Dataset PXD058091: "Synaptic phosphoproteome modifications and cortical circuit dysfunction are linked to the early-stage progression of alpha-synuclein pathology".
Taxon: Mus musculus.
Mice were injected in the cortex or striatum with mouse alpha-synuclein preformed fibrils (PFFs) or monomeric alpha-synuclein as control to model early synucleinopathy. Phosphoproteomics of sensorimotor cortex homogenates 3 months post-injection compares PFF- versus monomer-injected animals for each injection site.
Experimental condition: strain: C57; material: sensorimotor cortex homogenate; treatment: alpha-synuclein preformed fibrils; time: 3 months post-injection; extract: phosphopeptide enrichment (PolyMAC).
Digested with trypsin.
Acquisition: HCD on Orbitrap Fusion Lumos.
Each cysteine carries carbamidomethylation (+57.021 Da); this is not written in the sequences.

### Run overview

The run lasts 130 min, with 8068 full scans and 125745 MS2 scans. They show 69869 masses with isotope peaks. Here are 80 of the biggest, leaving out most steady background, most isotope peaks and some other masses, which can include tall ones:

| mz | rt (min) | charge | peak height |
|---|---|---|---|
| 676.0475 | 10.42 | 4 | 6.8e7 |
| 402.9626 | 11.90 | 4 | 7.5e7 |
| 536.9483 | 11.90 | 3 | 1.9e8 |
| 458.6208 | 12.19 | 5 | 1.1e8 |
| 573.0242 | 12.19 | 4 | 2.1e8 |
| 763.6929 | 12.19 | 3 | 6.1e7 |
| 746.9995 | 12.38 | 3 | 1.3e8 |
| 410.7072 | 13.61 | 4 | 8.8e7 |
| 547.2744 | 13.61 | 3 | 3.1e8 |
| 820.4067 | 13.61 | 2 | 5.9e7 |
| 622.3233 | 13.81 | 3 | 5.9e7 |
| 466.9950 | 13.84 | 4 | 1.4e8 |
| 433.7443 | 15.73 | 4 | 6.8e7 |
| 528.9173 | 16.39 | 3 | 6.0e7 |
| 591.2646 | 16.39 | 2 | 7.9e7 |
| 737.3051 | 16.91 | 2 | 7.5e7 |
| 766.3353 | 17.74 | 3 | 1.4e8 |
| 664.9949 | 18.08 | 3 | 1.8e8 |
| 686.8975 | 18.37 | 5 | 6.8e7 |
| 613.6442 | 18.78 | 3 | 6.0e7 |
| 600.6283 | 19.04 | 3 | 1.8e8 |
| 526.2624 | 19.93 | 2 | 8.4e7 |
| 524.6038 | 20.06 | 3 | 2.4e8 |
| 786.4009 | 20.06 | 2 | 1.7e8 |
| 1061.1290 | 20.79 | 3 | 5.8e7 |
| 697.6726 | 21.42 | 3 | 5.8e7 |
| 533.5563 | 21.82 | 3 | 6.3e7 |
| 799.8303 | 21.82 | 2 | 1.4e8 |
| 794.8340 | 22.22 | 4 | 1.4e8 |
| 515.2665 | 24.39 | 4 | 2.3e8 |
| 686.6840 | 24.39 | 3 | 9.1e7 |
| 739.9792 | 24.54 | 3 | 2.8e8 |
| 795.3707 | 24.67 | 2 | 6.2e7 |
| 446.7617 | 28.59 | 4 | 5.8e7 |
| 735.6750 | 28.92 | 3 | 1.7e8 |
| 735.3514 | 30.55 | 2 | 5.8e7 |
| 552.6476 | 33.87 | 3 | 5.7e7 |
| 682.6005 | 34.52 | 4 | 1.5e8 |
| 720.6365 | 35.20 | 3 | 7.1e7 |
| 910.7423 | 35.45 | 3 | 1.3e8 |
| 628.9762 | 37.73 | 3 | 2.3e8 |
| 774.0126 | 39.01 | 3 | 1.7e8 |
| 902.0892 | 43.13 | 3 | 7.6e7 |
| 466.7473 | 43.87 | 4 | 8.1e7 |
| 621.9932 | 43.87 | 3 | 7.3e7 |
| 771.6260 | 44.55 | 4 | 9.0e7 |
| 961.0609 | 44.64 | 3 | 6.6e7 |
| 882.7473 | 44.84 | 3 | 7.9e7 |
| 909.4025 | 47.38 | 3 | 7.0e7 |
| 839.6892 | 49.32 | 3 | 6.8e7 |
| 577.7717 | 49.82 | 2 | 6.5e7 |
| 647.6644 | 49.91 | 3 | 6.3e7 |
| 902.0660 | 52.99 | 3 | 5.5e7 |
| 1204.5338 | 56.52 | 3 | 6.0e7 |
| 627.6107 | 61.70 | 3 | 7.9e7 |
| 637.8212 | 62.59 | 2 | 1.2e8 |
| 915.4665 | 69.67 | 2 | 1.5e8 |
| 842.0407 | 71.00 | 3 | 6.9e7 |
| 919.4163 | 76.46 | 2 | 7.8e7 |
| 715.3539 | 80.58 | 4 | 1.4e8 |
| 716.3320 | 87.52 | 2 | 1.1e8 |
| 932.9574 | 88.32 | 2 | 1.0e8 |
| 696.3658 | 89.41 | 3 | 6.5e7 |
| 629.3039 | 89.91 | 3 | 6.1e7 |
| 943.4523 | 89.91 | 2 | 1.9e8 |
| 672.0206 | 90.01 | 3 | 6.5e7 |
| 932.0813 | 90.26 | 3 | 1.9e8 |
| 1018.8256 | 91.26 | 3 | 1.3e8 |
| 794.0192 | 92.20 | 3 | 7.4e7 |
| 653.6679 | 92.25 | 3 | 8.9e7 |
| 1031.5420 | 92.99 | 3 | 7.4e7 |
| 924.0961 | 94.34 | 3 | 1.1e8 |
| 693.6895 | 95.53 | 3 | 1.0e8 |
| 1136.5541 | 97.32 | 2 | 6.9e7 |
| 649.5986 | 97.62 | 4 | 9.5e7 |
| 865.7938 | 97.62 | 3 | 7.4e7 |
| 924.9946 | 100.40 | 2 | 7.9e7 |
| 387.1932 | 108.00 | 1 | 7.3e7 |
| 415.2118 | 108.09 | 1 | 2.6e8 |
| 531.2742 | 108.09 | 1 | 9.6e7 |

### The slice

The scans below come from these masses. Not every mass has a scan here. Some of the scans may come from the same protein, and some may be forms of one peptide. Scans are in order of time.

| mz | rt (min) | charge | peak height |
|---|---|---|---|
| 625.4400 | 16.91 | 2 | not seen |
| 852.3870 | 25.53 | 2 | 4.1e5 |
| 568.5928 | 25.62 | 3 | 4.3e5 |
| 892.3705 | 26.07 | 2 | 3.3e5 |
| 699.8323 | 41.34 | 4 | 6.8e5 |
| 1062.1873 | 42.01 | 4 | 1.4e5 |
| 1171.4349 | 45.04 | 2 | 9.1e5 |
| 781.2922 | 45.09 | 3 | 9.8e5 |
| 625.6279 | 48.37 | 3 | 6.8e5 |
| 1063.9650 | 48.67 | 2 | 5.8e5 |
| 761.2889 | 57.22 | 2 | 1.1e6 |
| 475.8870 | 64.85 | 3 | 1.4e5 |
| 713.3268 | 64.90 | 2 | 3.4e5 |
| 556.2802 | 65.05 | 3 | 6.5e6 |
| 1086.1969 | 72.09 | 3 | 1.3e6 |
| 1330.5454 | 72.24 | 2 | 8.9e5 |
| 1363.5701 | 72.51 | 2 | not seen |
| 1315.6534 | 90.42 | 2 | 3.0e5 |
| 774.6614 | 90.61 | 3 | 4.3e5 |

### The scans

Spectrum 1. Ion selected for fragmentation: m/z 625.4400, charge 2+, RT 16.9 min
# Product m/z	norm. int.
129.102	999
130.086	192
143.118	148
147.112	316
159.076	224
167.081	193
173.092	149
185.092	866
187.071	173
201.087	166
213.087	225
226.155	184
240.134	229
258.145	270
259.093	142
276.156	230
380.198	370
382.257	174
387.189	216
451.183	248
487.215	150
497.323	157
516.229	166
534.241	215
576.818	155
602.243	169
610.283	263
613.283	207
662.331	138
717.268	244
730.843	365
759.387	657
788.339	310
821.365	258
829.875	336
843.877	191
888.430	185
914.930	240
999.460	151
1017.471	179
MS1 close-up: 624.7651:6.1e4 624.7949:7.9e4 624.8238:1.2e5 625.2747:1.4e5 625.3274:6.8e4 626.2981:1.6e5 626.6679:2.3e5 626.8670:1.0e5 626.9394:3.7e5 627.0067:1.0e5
Leading candidate: no reliable match

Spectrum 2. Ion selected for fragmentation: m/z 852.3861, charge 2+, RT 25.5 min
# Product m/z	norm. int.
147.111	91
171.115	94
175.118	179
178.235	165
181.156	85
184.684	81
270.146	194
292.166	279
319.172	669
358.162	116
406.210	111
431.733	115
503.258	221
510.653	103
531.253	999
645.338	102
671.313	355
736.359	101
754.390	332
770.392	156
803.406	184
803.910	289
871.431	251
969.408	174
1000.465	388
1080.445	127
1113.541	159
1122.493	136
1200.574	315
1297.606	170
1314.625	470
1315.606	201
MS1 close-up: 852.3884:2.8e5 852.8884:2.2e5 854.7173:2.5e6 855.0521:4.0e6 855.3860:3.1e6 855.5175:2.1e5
Leading candidate: YKNSLETVGT[Phospho]PDSGR
ID confidence: 99%
Other contenders: none in contention
Protein: Isoform 4 of Synaptotagmin-7 (Syt7, Q9R0N7-4) (or a close relative)
Fragment matches: 175.118 -> y(1) | 292.166 -> b(2) | 319.172 -> y(3) | 406.210 -> b(3) | 531.253 -> y(5) | 671.313 -> y(7)-H3PO4 | 803.406 -> precursor-H3PO4^2+ | 803.910 -> precursor-H3PO4^2+ iso1 | 871.431 -> y(9)-H3PO4 | 969.408 -> y(9) | 1000.465 -> y(10)-H3PO4 | 1080.445 -> y(10)-H2O | 1314.625 -> y(13)-H3PO4

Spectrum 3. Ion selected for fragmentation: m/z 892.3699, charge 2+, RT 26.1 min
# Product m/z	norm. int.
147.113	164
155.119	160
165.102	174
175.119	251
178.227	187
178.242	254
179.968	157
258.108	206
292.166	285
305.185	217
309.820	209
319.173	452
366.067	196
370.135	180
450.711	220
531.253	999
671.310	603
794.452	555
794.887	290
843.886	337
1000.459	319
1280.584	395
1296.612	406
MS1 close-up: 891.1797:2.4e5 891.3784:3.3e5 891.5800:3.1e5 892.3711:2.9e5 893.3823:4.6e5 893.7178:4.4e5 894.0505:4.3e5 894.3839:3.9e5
Against scan 2, the neutral mass is about 79.97 Da heavier. The peaks in common include that scan's b(2), y(1), y(3) and y(5).
Leading candidate: YKNS[Phospho]LETVGT[Phospho]PDSGR
ID confidence: 75%
Other contenders: YKNSLET[Phospho]VGT[Phospho]PDSGR, probability 15%
The fragments leave the site open.
Protein: Isoform 4 of Synaptotagmin-7 (Syt7, Q9R0N7-4) (or a close relative)
Fragment matches (top candidate): 175.119 -> y(1) | 292.166 -> b(2) | 319.173 -> y(3) | 531.253 -> y(5) | 671.310 -> y(7)-H3PO4 | 1000.459 -> y(10)-H3PO4

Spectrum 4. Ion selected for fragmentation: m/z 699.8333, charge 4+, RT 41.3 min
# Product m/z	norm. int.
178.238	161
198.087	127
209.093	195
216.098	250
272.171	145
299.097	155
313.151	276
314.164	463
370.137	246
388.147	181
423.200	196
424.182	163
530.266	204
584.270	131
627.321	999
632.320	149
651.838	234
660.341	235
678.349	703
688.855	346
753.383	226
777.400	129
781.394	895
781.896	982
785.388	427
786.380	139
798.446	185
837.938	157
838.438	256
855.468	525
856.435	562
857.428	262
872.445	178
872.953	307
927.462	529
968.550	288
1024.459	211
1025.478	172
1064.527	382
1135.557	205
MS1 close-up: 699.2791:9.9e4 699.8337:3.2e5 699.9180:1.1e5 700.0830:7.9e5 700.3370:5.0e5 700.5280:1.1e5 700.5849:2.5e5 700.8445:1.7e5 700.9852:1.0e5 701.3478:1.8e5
Leading candidate: QPSQPTTSQS[Phospho]LGQLQAHAASAPGSNPR
ID confidence: 40%
Other contenders: QPSQPTTS[Phospho]QSLGQLQAHAASAPGSNPR, probability 30%; QPSQPTT[Phospho]SQSLGQLQAHAASAPGSNPR, probability 15%; QPSQPT[Phospho]TSQSLGQLQAHAASAPGSNPR, probability 10%
The fragments leave the site open.
Protein: Isoform 4 of Synaptotagmin-7 (Syt7, Q9R0N7-4) (or a close relative)
Fragment matches (top candidate): 198.087 -> internal-SQ-H2O | 209.093 -> b(2)-NH3 | 216.098 -> internal-SQ | 272.171 -> y(2) | 313.151 -> b(3) | 314.164 -> y(6)^2+ | 423.200 -> b(4)-H2O | 424.182 -> b(4)-NH3 | 530.266 -> y(5) | 627.321 -> y(6) | 632.320 -> y(13)^2+ | 688.855 -> y(14)^2+ | 781.394 -> y(16)^2+ | 781.896 -> y(16)^2+ iso1 | 785.388 -> y(8) | 837.938 -> y(17)^2+ | 838.438 -> y(17)^2+ iso1 | 856.435 -> y(9) | 872.445 -> y(18)-H3PO4^2+ | 872.953 -> y(18)-H3PO4^2+ iso1 | 927.462 -> y(10) | 1024.459 -> b(10)-H3PO4 | 1064.527 -> y(11) | 1135.557 -> y(12)

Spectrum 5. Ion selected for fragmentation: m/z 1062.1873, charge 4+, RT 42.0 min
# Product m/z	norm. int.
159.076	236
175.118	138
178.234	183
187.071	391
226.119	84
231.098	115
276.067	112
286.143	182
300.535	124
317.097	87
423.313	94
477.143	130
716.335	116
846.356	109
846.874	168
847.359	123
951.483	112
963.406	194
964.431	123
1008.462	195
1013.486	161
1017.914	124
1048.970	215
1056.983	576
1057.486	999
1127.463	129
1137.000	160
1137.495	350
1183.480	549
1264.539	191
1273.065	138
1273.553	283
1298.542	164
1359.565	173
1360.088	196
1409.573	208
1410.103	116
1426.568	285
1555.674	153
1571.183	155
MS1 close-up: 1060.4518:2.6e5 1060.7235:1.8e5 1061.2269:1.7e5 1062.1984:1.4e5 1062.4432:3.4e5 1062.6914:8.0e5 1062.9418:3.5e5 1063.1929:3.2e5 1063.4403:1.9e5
Leading candidate: DAVNSCDITEYCTGDSGQCPPNLHKQDGYSCNQNQGR
ID confidence: 90%
Other contenders: none in contention
Protein: Disintegrin and metalloproteinase domain-containing protein 23 (Adam23, Q9R1V7)
Fragment matches: 159.076 -> a(2) | 175.118 -> y(1) | 187.071 -> b(2) | 231.098 -> internal-TE | 276.067 -> internal-CD | 286.143 -> b(3) | 477.143 -> internal-NSCD | 716.335 -> y(6) | 846.356 -> y(14)^2+ | 963.406 -> y(8) | 1008.462 -> y(17)^2+ | 1056.983 -> y(18)^2+ | 1057.486 -> y(18)^2+ iso1 | 1137.000 -> y(19)^2+ | 1137.495 -> y(19)^2+ iso1 | 1183.480 -> y(10) | 1264.539 -> y(22)-NH3^2+ | 1273.065 -> y(22)^2+ | 1298.542 -> y(11) | 1409.573 -> y(12)-NH3 | 1426.568 -> y(12)

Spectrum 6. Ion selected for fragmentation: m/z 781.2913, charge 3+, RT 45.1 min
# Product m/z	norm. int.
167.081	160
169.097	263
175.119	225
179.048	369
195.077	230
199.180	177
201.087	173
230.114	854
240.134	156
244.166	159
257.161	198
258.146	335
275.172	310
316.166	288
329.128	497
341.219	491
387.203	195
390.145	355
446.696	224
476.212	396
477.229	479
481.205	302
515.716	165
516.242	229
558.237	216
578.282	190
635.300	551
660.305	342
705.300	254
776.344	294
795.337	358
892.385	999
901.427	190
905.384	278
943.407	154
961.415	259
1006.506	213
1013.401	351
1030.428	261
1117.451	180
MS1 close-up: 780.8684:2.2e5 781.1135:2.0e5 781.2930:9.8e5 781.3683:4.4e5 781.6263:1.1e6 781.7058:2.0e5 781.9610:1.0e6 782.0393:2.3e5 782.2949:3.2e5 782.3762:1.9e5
Leading candidate: TQCPAFAEMSCS[Phospho]PCGTSDQK
ID confidence: 95%
Other contenders: TQCPAFAEMS[Phospho]CSPCGTSDQK, probability 5%
The fragments leave the site open.
Protein: HECT domain E3 ubiquitin protein ligase 4 (Hectd4, E9Q2E4)
Fragment matches (top candidate): 169.097 -> internal-PA | 201.087 -> internal-AE | 230.114 -> b(2) | 257.161 -> y(2)-H2O | 258.146 -> y(2)-NH3 | 275.172 -> y(2) | 316.166 -> internal-PAF | 329.128 -> internal-CPA | 387.203 -> internal-PAFA | 390.145 -> b(3) | 446.696 -> y(8)^2+ | 477.229 -> y(4) | 481.205 -> y(9)-H3PO4^2+ | 558.237 -> b(5) | 578.282 -> y(5) | 635.300 -> y(6) | 705.300 -> b(6) | 776.344 -> b(7) | 795.337 -> y(7) | 892.385 -> y(8) | 905.384 -> b(8) | 961.415 -> y(9)-H3PO4

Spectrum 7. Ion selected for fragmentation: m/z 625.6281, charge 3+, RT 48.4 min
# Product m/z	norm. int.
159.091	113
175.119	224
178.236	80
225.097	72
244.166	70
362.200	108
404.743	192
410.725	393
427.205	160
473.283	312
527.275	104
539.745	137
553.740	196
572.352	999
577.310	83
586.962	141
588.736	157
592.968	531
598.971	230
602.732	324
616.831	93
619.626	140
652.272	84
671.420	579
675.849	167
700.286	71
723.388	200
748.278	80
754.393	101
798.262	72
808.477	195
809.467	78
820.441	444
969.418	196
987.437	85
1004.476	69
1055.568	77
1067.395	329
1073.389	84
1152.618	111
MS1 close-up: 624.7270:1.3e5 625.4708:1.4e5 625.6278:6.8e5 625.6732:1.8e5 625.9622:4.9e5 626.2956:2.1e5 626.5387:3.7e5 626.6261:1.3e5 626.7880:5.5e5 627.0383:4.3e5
Leading candidate: S[Phospho]RSNPGSWDHVVGQIR
ID confidence: 55%
Other contenders: SRS[Phospho]NPGSWDHVVGQIR, probability 35%
The fragments leave the site open.
Protein: Isoform 4 of Synaptotagmin-7 (Syt7, Q9R0N7-4) (or a close relative)
Fragment matches (top candidate): 159.091 -> immonium W | 175.119 -> y(1) | 404.743 -> y(7)^2+ | 427.205 -> b(4)-H3PO4 | 473.283 -> y(4) | 553.740 -> b(10)-H3PO4^2+ | 572.352 -> y(5) | 592.968 -> precursor-H3PO4^3+ | 602.732 -> b(10)^2+ | 619.626 -> precursor-H2O^3+ | 671.420 -> y(6) | 675.849 -> y(12)^2+ | 748.278 -> b(7)-H2O | 808.477 -> y(7) | 969.418 -> b(9)-H3PO4 | 1067.395 -> b(9)

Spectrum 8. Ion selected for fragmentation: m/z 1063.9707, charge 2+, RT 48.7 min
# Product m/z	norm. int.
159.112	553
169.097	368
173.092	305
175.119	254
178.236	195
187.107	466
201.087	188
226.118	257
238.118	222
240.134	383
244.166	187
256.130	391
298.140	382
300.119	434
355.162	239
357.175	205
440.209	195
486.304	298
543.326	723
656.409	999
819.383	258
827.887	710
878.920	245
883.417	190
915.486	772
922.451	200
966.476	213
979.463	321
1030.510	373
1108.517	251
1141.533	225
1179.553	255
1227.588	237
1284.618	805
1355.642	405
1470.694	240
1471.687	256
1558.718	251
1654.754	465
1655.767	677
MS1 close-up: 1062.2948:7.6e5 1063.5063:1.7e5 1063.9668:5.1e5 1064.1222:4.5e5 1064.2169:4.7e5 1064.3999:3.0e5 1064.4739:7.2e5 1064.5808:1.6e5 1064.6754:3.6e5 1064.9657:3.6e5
Leading candidate: SVSTPSDAGS[Phospho]QDSGDLGPLTR
ID confidence: 99%
Other contenders: none in contention
Protein: Cytoplasmic dynein 1 intermediate chain 1 (Dync1i1, O88485)
Fragment matches: 159.112 -> a(2) | 169.097 -> b(2)-H2O | 175.119 -> y(1) | 187.107 -> b(2) | 256.130 -> b(3)-H2O | 300.119 -> internal-PSD | 357.175 -> b(4)-H2O | 486.304 -> y(4) | 543.326 -> y(5) | 656.409 -> y(6) | 827.887 -> y(17)-H3PO4^2+ | 915.486 -> y(9) | 1030.510 -> y(10) | 1227.588 -> y(12)-H3PO4 | 1284.618 -> y(13)-H3PO4 | 1355.642 -> y(14)-H3PO4 | 1654.754 -> y(17)-H3PO4 | 1655.767 -> y(17)-H3PO4 iso1

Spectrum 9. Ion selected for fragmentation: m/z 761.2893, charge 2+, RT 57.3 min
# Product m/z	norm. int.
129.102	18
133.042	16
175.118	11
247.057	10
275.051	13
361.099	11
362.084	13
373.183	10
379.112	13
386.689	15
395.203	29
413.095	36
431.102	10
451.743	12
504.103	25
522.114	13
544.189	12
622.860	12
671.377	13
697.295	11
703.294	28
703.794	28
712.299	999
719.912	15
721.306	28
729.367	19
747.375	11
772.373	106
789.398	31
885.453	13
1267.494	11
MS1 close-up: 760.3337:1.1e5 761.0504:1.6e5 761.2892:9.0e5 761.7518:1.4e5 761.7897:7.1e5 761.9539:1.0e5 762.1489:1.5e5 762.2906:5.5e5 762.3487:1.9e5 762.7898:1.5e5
Leading candidate: none found

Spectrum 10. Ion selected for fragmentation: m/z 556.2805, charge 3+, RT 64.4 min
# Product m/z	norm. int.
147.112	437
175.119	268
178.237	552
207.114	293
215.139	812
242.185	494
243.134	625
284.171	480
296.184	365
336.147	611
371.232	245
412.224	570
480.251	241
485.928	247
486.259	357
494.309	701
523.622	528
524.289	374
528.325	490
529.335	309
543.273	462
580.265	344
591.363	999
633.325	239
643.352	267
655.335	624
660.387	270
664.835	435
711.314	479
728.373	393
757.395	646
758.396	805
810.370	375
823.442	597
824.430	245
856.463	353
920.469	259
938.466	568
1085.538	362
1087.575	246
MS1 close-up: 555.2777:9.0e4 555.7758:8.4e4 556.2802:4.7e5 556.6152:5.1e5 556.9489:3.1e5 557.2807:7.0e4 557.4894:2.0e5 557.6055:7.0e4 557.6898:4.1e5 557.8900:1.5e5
Leading candidate: LKELFDYS[Phospho]PPLHK
ID confidence: 99%
Other contenders: none in contention
Protein: Bcl-2-associated transcription factor 1 (Bclaf1, Q8K019)
Fragment matches: 147.112 -> y(1) | 215.139 -> internal-EL-CO | 242.185 -> b(2) | 243.134 -> internal-EL | 284.171 -> y(2) | 296.184 -> y(5)^2+ | 371.232 -> b(3) | 412.224 -> y(7)-H3PO4^2+ | 494.309 -> y(4) | 523.622 -> precursor-H3PO4^3+ | 543.273 -> y(9)-H3PO4^2+ | 591.363 -> y(5) | 643.352 -> b(11)-H3PO4^2+ | 660.387 -> y(6)-H3PO4 | 728.373 -> y(12)-H3PO4^2+ | 823.442 -> y(7)-H3PO4 | 938.466 -> y(8)-H3PO4 | 1085.538 -> y(9)-H3PO4

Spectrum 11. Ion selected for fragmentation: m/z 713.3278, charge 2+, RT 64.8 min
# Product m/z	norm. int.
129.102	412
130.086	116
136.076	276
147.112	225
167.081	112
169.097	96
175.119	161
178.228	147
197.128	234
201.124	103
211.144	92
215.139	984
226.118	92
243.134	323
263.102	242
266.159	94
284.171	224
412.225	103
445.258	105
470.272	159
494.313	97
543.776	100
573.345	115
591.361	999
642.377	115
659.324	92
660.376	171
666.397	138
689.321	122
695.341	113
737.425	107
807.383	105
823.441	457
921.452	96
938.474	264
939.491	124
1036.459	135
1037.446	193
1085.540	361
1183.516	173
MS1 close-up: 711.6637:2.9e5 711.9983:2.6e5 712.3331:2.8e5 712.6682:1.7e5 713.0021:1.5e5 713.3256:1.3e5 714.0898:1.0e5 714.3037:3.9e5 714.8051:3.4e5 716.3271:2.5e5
Compared with scan 10, the neutral mass is about 241.18 Da lighter. Shared peaks include scan 10's y(1), y(2), y(4) and y(5).
Leading candidate: ELFDYS[Phospho]PPLHK
ID confidence: 99%
Other contenders: none in contention
Protein: Bcl-2-associated transcription factor 1 (Bclaf1, Q8K019)
Fragment matches: 129.102 -> y(1)-H2O | 130.086 -> y(1)-NH3 | 136.076 -> immonium Y | 147.112 -> y(1) | 211.144 -> internal-PL | 215.139 -> a(2) | 243.134 -> b(2) | 263.102 -> internal-FD | 266.159 -> y(2)-H2O | 284.171 -> y(2) | 412.225 -> y(7)-H3PO4^2+ | 445.258 -> internal-PPLH | 494.313 -> y(4) | 591.361 -> y(5) | 660.376 -> y(6)-H3PO4 | 823.441 -> y(7)-H3PO4 | 938.474 -> y(8)-H3PO4 | 1036.459 -> y(8) | 1085.540 -> y(9)-H3PO4 | 1183.516 -> y(9)

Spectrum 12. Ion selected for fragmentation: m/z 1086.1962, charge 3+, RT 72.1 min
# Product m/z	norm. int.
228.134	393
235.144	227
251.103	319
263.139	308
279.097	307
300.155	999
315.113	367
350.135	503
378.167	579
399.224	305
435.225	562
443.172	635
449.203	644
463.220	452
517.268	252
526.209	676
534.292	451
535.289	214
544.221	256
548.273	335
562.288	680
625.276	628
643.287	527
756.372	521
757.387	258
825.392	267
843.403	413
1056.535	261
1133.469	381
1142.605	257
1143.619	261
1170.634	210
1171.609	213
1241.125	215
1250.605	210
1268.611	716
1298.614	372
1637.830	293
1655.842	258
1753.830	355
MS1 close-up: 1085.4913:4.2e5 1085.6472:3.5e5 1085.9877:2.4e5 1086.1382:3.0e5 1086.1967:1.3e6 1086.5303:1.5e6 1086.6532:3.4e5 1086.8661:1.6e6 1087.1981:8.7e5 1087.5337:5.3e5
Leading candidate: LADYVVPGCQTVLSPTASEPDTTLTKTS[Phospho]PK
ID confidence: 40%
Other contenders: LADYVVPGCQTVLSPTASEPDTTLT[Phospho]KTSPK, probability 5%; LADYVVPGCQTVLSPTASEPDTTLTKT[Phospho]SPK, probability 5%
The fragments leave the site open.
Protein: HECT domain E3 ubiquitin protein ligase 4 (Hectd4, E9Q2E4), if the peptide is right
Fragment matches (top candidate): 300.155 -> b(3) | 315.113 -> internal-PGC | 350.135 -> internal-ADY | 378.167 -> internal-DYV | 399.224 -> internal-LSPT | 435.225 -> a(4) | 443.172 -> internal-PGCQ | 449.203 -> internal-ADYV | 463.220 -> b(4) | 534.292 -> a(5) | 544.221 -> internal-PGCQT | 562.288 -> b(5) | 643.287 -> internal-PGCQTV | 1056.535 -> y(9) | 1170.634 -> y(11)-H3PO4 | 1250.605 -> y(11)-H2O | 1268.611 -> y(11) | 1298.614 -> y(24)^2+ | 1655.842 -> y(16)-H3PO4 | 1753.830 -> y(16)

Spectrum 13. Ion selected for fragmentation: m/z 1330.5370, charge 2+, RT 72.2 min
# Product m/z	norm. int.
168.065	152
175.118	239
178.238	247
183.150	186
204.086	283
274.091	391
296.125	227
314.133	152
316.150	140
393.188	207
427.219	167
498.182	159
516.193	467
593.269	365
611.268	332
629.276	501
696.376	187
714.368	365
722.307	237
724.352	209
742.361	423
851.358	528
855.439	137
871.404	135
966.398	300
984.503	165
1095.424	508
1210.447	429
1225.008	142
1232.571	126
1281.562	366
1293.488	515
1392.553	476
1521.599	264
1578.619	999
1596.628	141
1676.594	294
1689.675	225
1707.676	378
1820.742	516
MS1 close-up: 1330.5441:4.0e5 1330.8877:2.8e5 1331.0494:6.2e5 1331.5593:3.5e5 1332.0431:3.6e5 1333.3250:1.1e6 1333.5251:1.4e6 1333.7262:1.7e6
Leading candidate: LPSESDLLEGEVT[Phospho]DEDEEAEMSR
ID confidence: 90%
Other contenders: none in contention
Protein: Inactive phospholipase C-like protein 1 (Plcl1, Q3USB7)
Fragment matches: 175.118 -> y(1) | 183.150 -> a(2) | 296.125 -> internal-PSE-H2O | 314.133 -> internal-PSE | 316.150 -> internal-SDL | 393.188 -> y(3) | 427.219 -> b(4) | 516.193 -> internal-PSESD | 593.269 -> y(5) | 611.268 -> b(6)-H2O | 629.276 -> b(6) | 714.368 -> a(7) | 722.307 -> y(6) | 724.352 -> b(7)-H2O | 742.361 -> b(7) | 851.358 -> y(7) | 855.439 -> b(8) | 966.398 -> y(8) | 984.503 -> b(9) | 1095.424 -> y(9) | 1210.447 -> y(10) | 1225.008 -> y(22)-H3PO4^2+ | 1281.562 -> precursor-H3PO4^2+ | 1293.488 -> y(11)-H3PO4 | 1392.553 -> y(12)-H3PO4 | 1521.599 -> y(13)-H3PO4 | 1578.619 -> y(14)-H3PO4 | 1676.594 -> y(14) | 1707.676 -> y(15)-H3PO4 | 1820.742 -> y(16)-H3PO4

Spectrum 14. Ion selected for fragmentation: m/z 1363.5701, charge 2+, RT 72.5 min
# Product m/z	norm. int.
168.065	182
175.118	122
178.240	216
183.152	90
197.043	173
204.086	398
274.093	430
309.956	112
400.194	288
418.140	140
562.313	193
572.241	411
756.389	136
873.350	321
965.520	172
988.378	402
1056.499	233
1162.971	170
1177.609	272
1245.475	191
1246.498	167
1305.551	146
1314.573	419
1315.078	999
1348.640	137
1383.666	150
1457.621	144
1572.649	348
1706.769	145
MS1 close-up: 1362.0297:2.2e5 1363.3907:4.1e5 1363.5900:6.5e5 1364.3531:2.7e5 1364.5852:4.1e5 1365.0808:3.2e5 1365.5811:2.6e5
Leading candidate: GRADGDWDDQEVLDYFS[Phospho]DKESAK
ID confidence: 75%
Other contenders: GRADGDWDDQEVLDYFSDKES[Phospho]AK, probability 15%
The fragments leave the site open.
Protein: Bcl-2-associated transcription factor 1 (Bclaf1, Q8K019)
Fragment matches (top candidate): 400.194 -> b(4) | 562.313 -> y(5) | 572.241 -> b(6) | 873.350 -> b(8) | 988.378 -> b(9) | 1056.499 -> y(9)-H3PO4 | 1245.475 -> b(11) | 1246.498 -> b(21)-NH3^2+ | 1314.573 -> precursor-H3PO4^2+ | 1315.078 -> precursor-H3PO4^2+ iso1 | 1383.666 -> y(12)-H3PO4 | 1457.621 -> b(13) | 1572.649 -> b(14)

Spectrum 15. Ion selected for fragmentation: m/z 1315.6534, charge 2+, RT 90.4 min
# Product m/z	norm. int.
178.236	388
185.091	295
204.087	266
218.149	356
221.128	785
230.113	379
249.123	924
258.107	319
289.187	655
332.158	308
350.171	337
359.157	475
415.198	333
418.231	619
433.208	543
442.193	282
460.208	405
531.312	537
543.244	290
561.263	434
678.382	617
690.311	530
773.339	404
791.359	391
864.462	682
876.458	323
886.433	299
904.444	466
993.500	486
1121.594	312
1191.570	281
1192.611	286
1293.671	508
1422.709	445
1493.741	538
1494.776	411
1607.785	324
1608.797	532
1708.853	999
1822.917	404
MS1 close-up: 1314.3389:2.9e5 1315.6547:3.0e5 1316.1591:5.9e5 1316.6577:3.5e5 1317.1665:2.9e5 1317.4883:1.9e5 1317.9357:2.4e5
Leading candidate: TFTTQETITNAETAKEWFLEAAK
ID confidence: 99%
Other contenders: none in contention
Protein: Glucose-6-phosphate isomerase (Gpi, P06745)
Fragment matches: 218.149 -> y(2) | 221.128 -> a(2) | 230.113 -> internal-TQ | 249.123 -> b(2) | 258.107 -> internal-QE | 289.187 -> y(3) | 332.158 -> b(3)-H2O | 350.171 -> b(3) | 359.157 -> internal-TQE | 418.231 -> y(4) | 433.208 -> b(4)-H2O | 531.312 -> y(5) | 561.263 -> b(5)-H2O | 678.382 -> y(6) | 690.311 -> b(6)-H2O | 791.359 -> b(7)-H2O | 864.462 -> y(7) | 904.444 -> b(8)-H2O | 993.500 -> y(8) | 1121.594 -> y(9) | 1293.671 -> y(11) | 1422.709 -> y(12) | 1607.785 -> y(14) | 1608.797 -> y(14) iso1 | 1708.853 -> y(15)

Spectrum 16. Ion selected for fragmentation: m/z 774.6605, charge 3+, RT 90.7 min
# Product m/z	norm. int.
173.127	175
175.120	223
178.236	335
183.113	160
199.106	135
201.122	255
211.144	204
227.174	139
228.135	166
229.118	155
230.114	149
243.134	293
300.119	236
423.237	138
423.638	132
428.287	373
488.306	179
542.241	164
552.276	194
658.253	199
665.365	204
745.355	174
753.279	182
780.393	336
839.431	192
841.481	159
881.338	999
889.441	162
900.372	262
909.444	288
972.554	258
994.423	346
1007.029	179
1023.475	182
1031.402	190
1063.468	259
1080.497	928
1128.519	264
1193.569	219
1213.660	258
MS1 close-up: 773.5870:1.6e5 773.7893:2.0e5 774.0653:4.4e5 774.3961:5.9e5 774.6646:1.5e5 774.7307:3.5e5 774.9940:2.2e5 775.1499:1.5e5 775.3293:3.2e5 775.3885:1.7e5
Leading candidate: SMSAPS[Phospho]DLEMIGNEDLEFTR
ID confidence: 35%
Other contenders: S[Phospho]MSAPSDLEMIGNEDLEFTR, probability 35%; SMS[Phospho]APSDLEMIGNEDLEFTR, probability 30%
The fragments leave the site open.
Protein: HECT domain E3 ubiquitin protein ligase 4 (Hectd4, E9Q2E4)
Fragment matches (top candidate): 175.120 -> y(1) | 423.237 -> y(3) | 552.276 -> y(4) | 658.253 -> b(7)-H3PO4 | 665.365 -> y(5) | 780.393 -> y(6) | 900.372 -> b(9)-H3PO4 | 909.444 -> y(7) | 1023.475 -> y(8) | 1063.468 -> y(9)-NH3 | 1080.497 -> y(9) | 1193.569 -> y(10)

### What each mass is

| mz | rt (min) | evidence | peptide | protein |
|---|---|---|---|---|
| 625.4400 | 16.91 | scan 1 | not assigned | - |
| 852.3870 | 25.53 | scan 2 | YKNSLETVGT[Phospho]PDSGR | Syt7 (or a close relative) |
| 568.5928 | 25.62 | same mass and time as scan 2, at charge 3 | YKNSLETVGT[Phospho]PDSGR | Syt7 (or a close relative) |
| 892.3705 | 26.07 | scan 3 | YKNS[Phospho]LETVGT[Phospho]PDSGR (site uncertain) | Syt7 (or a close relative) |
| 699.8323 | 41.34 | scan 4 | QPSQPTTSQS[Phospho]LGQLQAHAASAPGSNPR (site uncertain) | Syt7 (or a close relative) |
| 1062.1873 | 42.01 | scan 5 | DAVNSCDITEYCTGDSGQCPPNLHKQDGYSCNQNQGR | Adam23 |
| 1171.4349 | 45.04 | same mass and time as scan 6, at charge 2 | TQCPAFAEMSCS[Phospho]PCGTSDQK (site uncertain) | Hectd4 |
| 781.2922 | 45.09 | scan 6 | TQCPAFAEMSCS[Phospho]PCGTSDQK (site uncertain) | Hectd4 |
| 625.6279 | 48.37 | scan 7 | S[Phospho]RSNPGSWDHVVGQIR (site uncertain) | Syt7 (or a close relative) |
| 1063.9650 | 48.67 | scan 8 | SVSTPSDAGS[Phospho]QDSGDLGPLTR | Dync1i1 |
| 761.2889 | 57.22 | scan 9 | not assigned | - |
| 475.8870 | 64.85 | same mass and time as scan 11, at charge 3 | ELFDYS[Phospho]PPLHK | Bclaf1 |
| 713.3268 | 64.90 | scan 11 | ELFDYS[Phospho]PPLHK | Bclaf1 |
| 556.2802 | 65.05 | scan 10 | LKELFDYS[Phospho]PPLHK | Bclaf1 |
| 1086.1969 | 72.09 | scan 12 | LADYVVPGCQTVLSPTASEPDTTLTKTS[Phospho]PK (only a guess) | Hectd4, if the peptide is right |
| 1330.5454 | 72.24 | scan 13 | LPSESDLLEGEVT[Phospho]DEDEEAEMSR | Plcl1 |
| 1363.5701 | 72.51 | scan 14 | GRADGDWDDQEVLDYFS[Phospho]DKESAK (site uncertain) | Bclaf1 |
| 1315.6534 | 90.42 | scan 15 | TFTTQETITNAETAKEWFLEAAK | Gpi |
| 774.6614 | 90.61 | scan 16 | SMSAPS[Phospho]DLEMIGNEDLEFTR (site uncertain) | Hectd4 |

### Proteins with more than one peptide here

- Scans 2, 3, 4 and 7: 3 peptides of Isoform 4 of Synaptotagmin-7 (Syt7, Q9R0N7-4). These scans cover residues 49-63, 120-146 and 170-185 of its 567 residues. Each could also come from a close relative.
- Scans 6 and 16: 2 peptides of HECT domain E3 ubiquitin protein ligase 4 (Hectd4, E9Q2E4). These scans cover residues 1017-1036 and 1528-1547 of its 4418 residues. Scan 12 may belong here too.
- Scans 10, 11 and 14: 3 peptides of Bcl-2-associated transcription factor 1 (Bclaf1, Q8K019). These scans cover residues 367-389 and 503-515 of its 919 residues.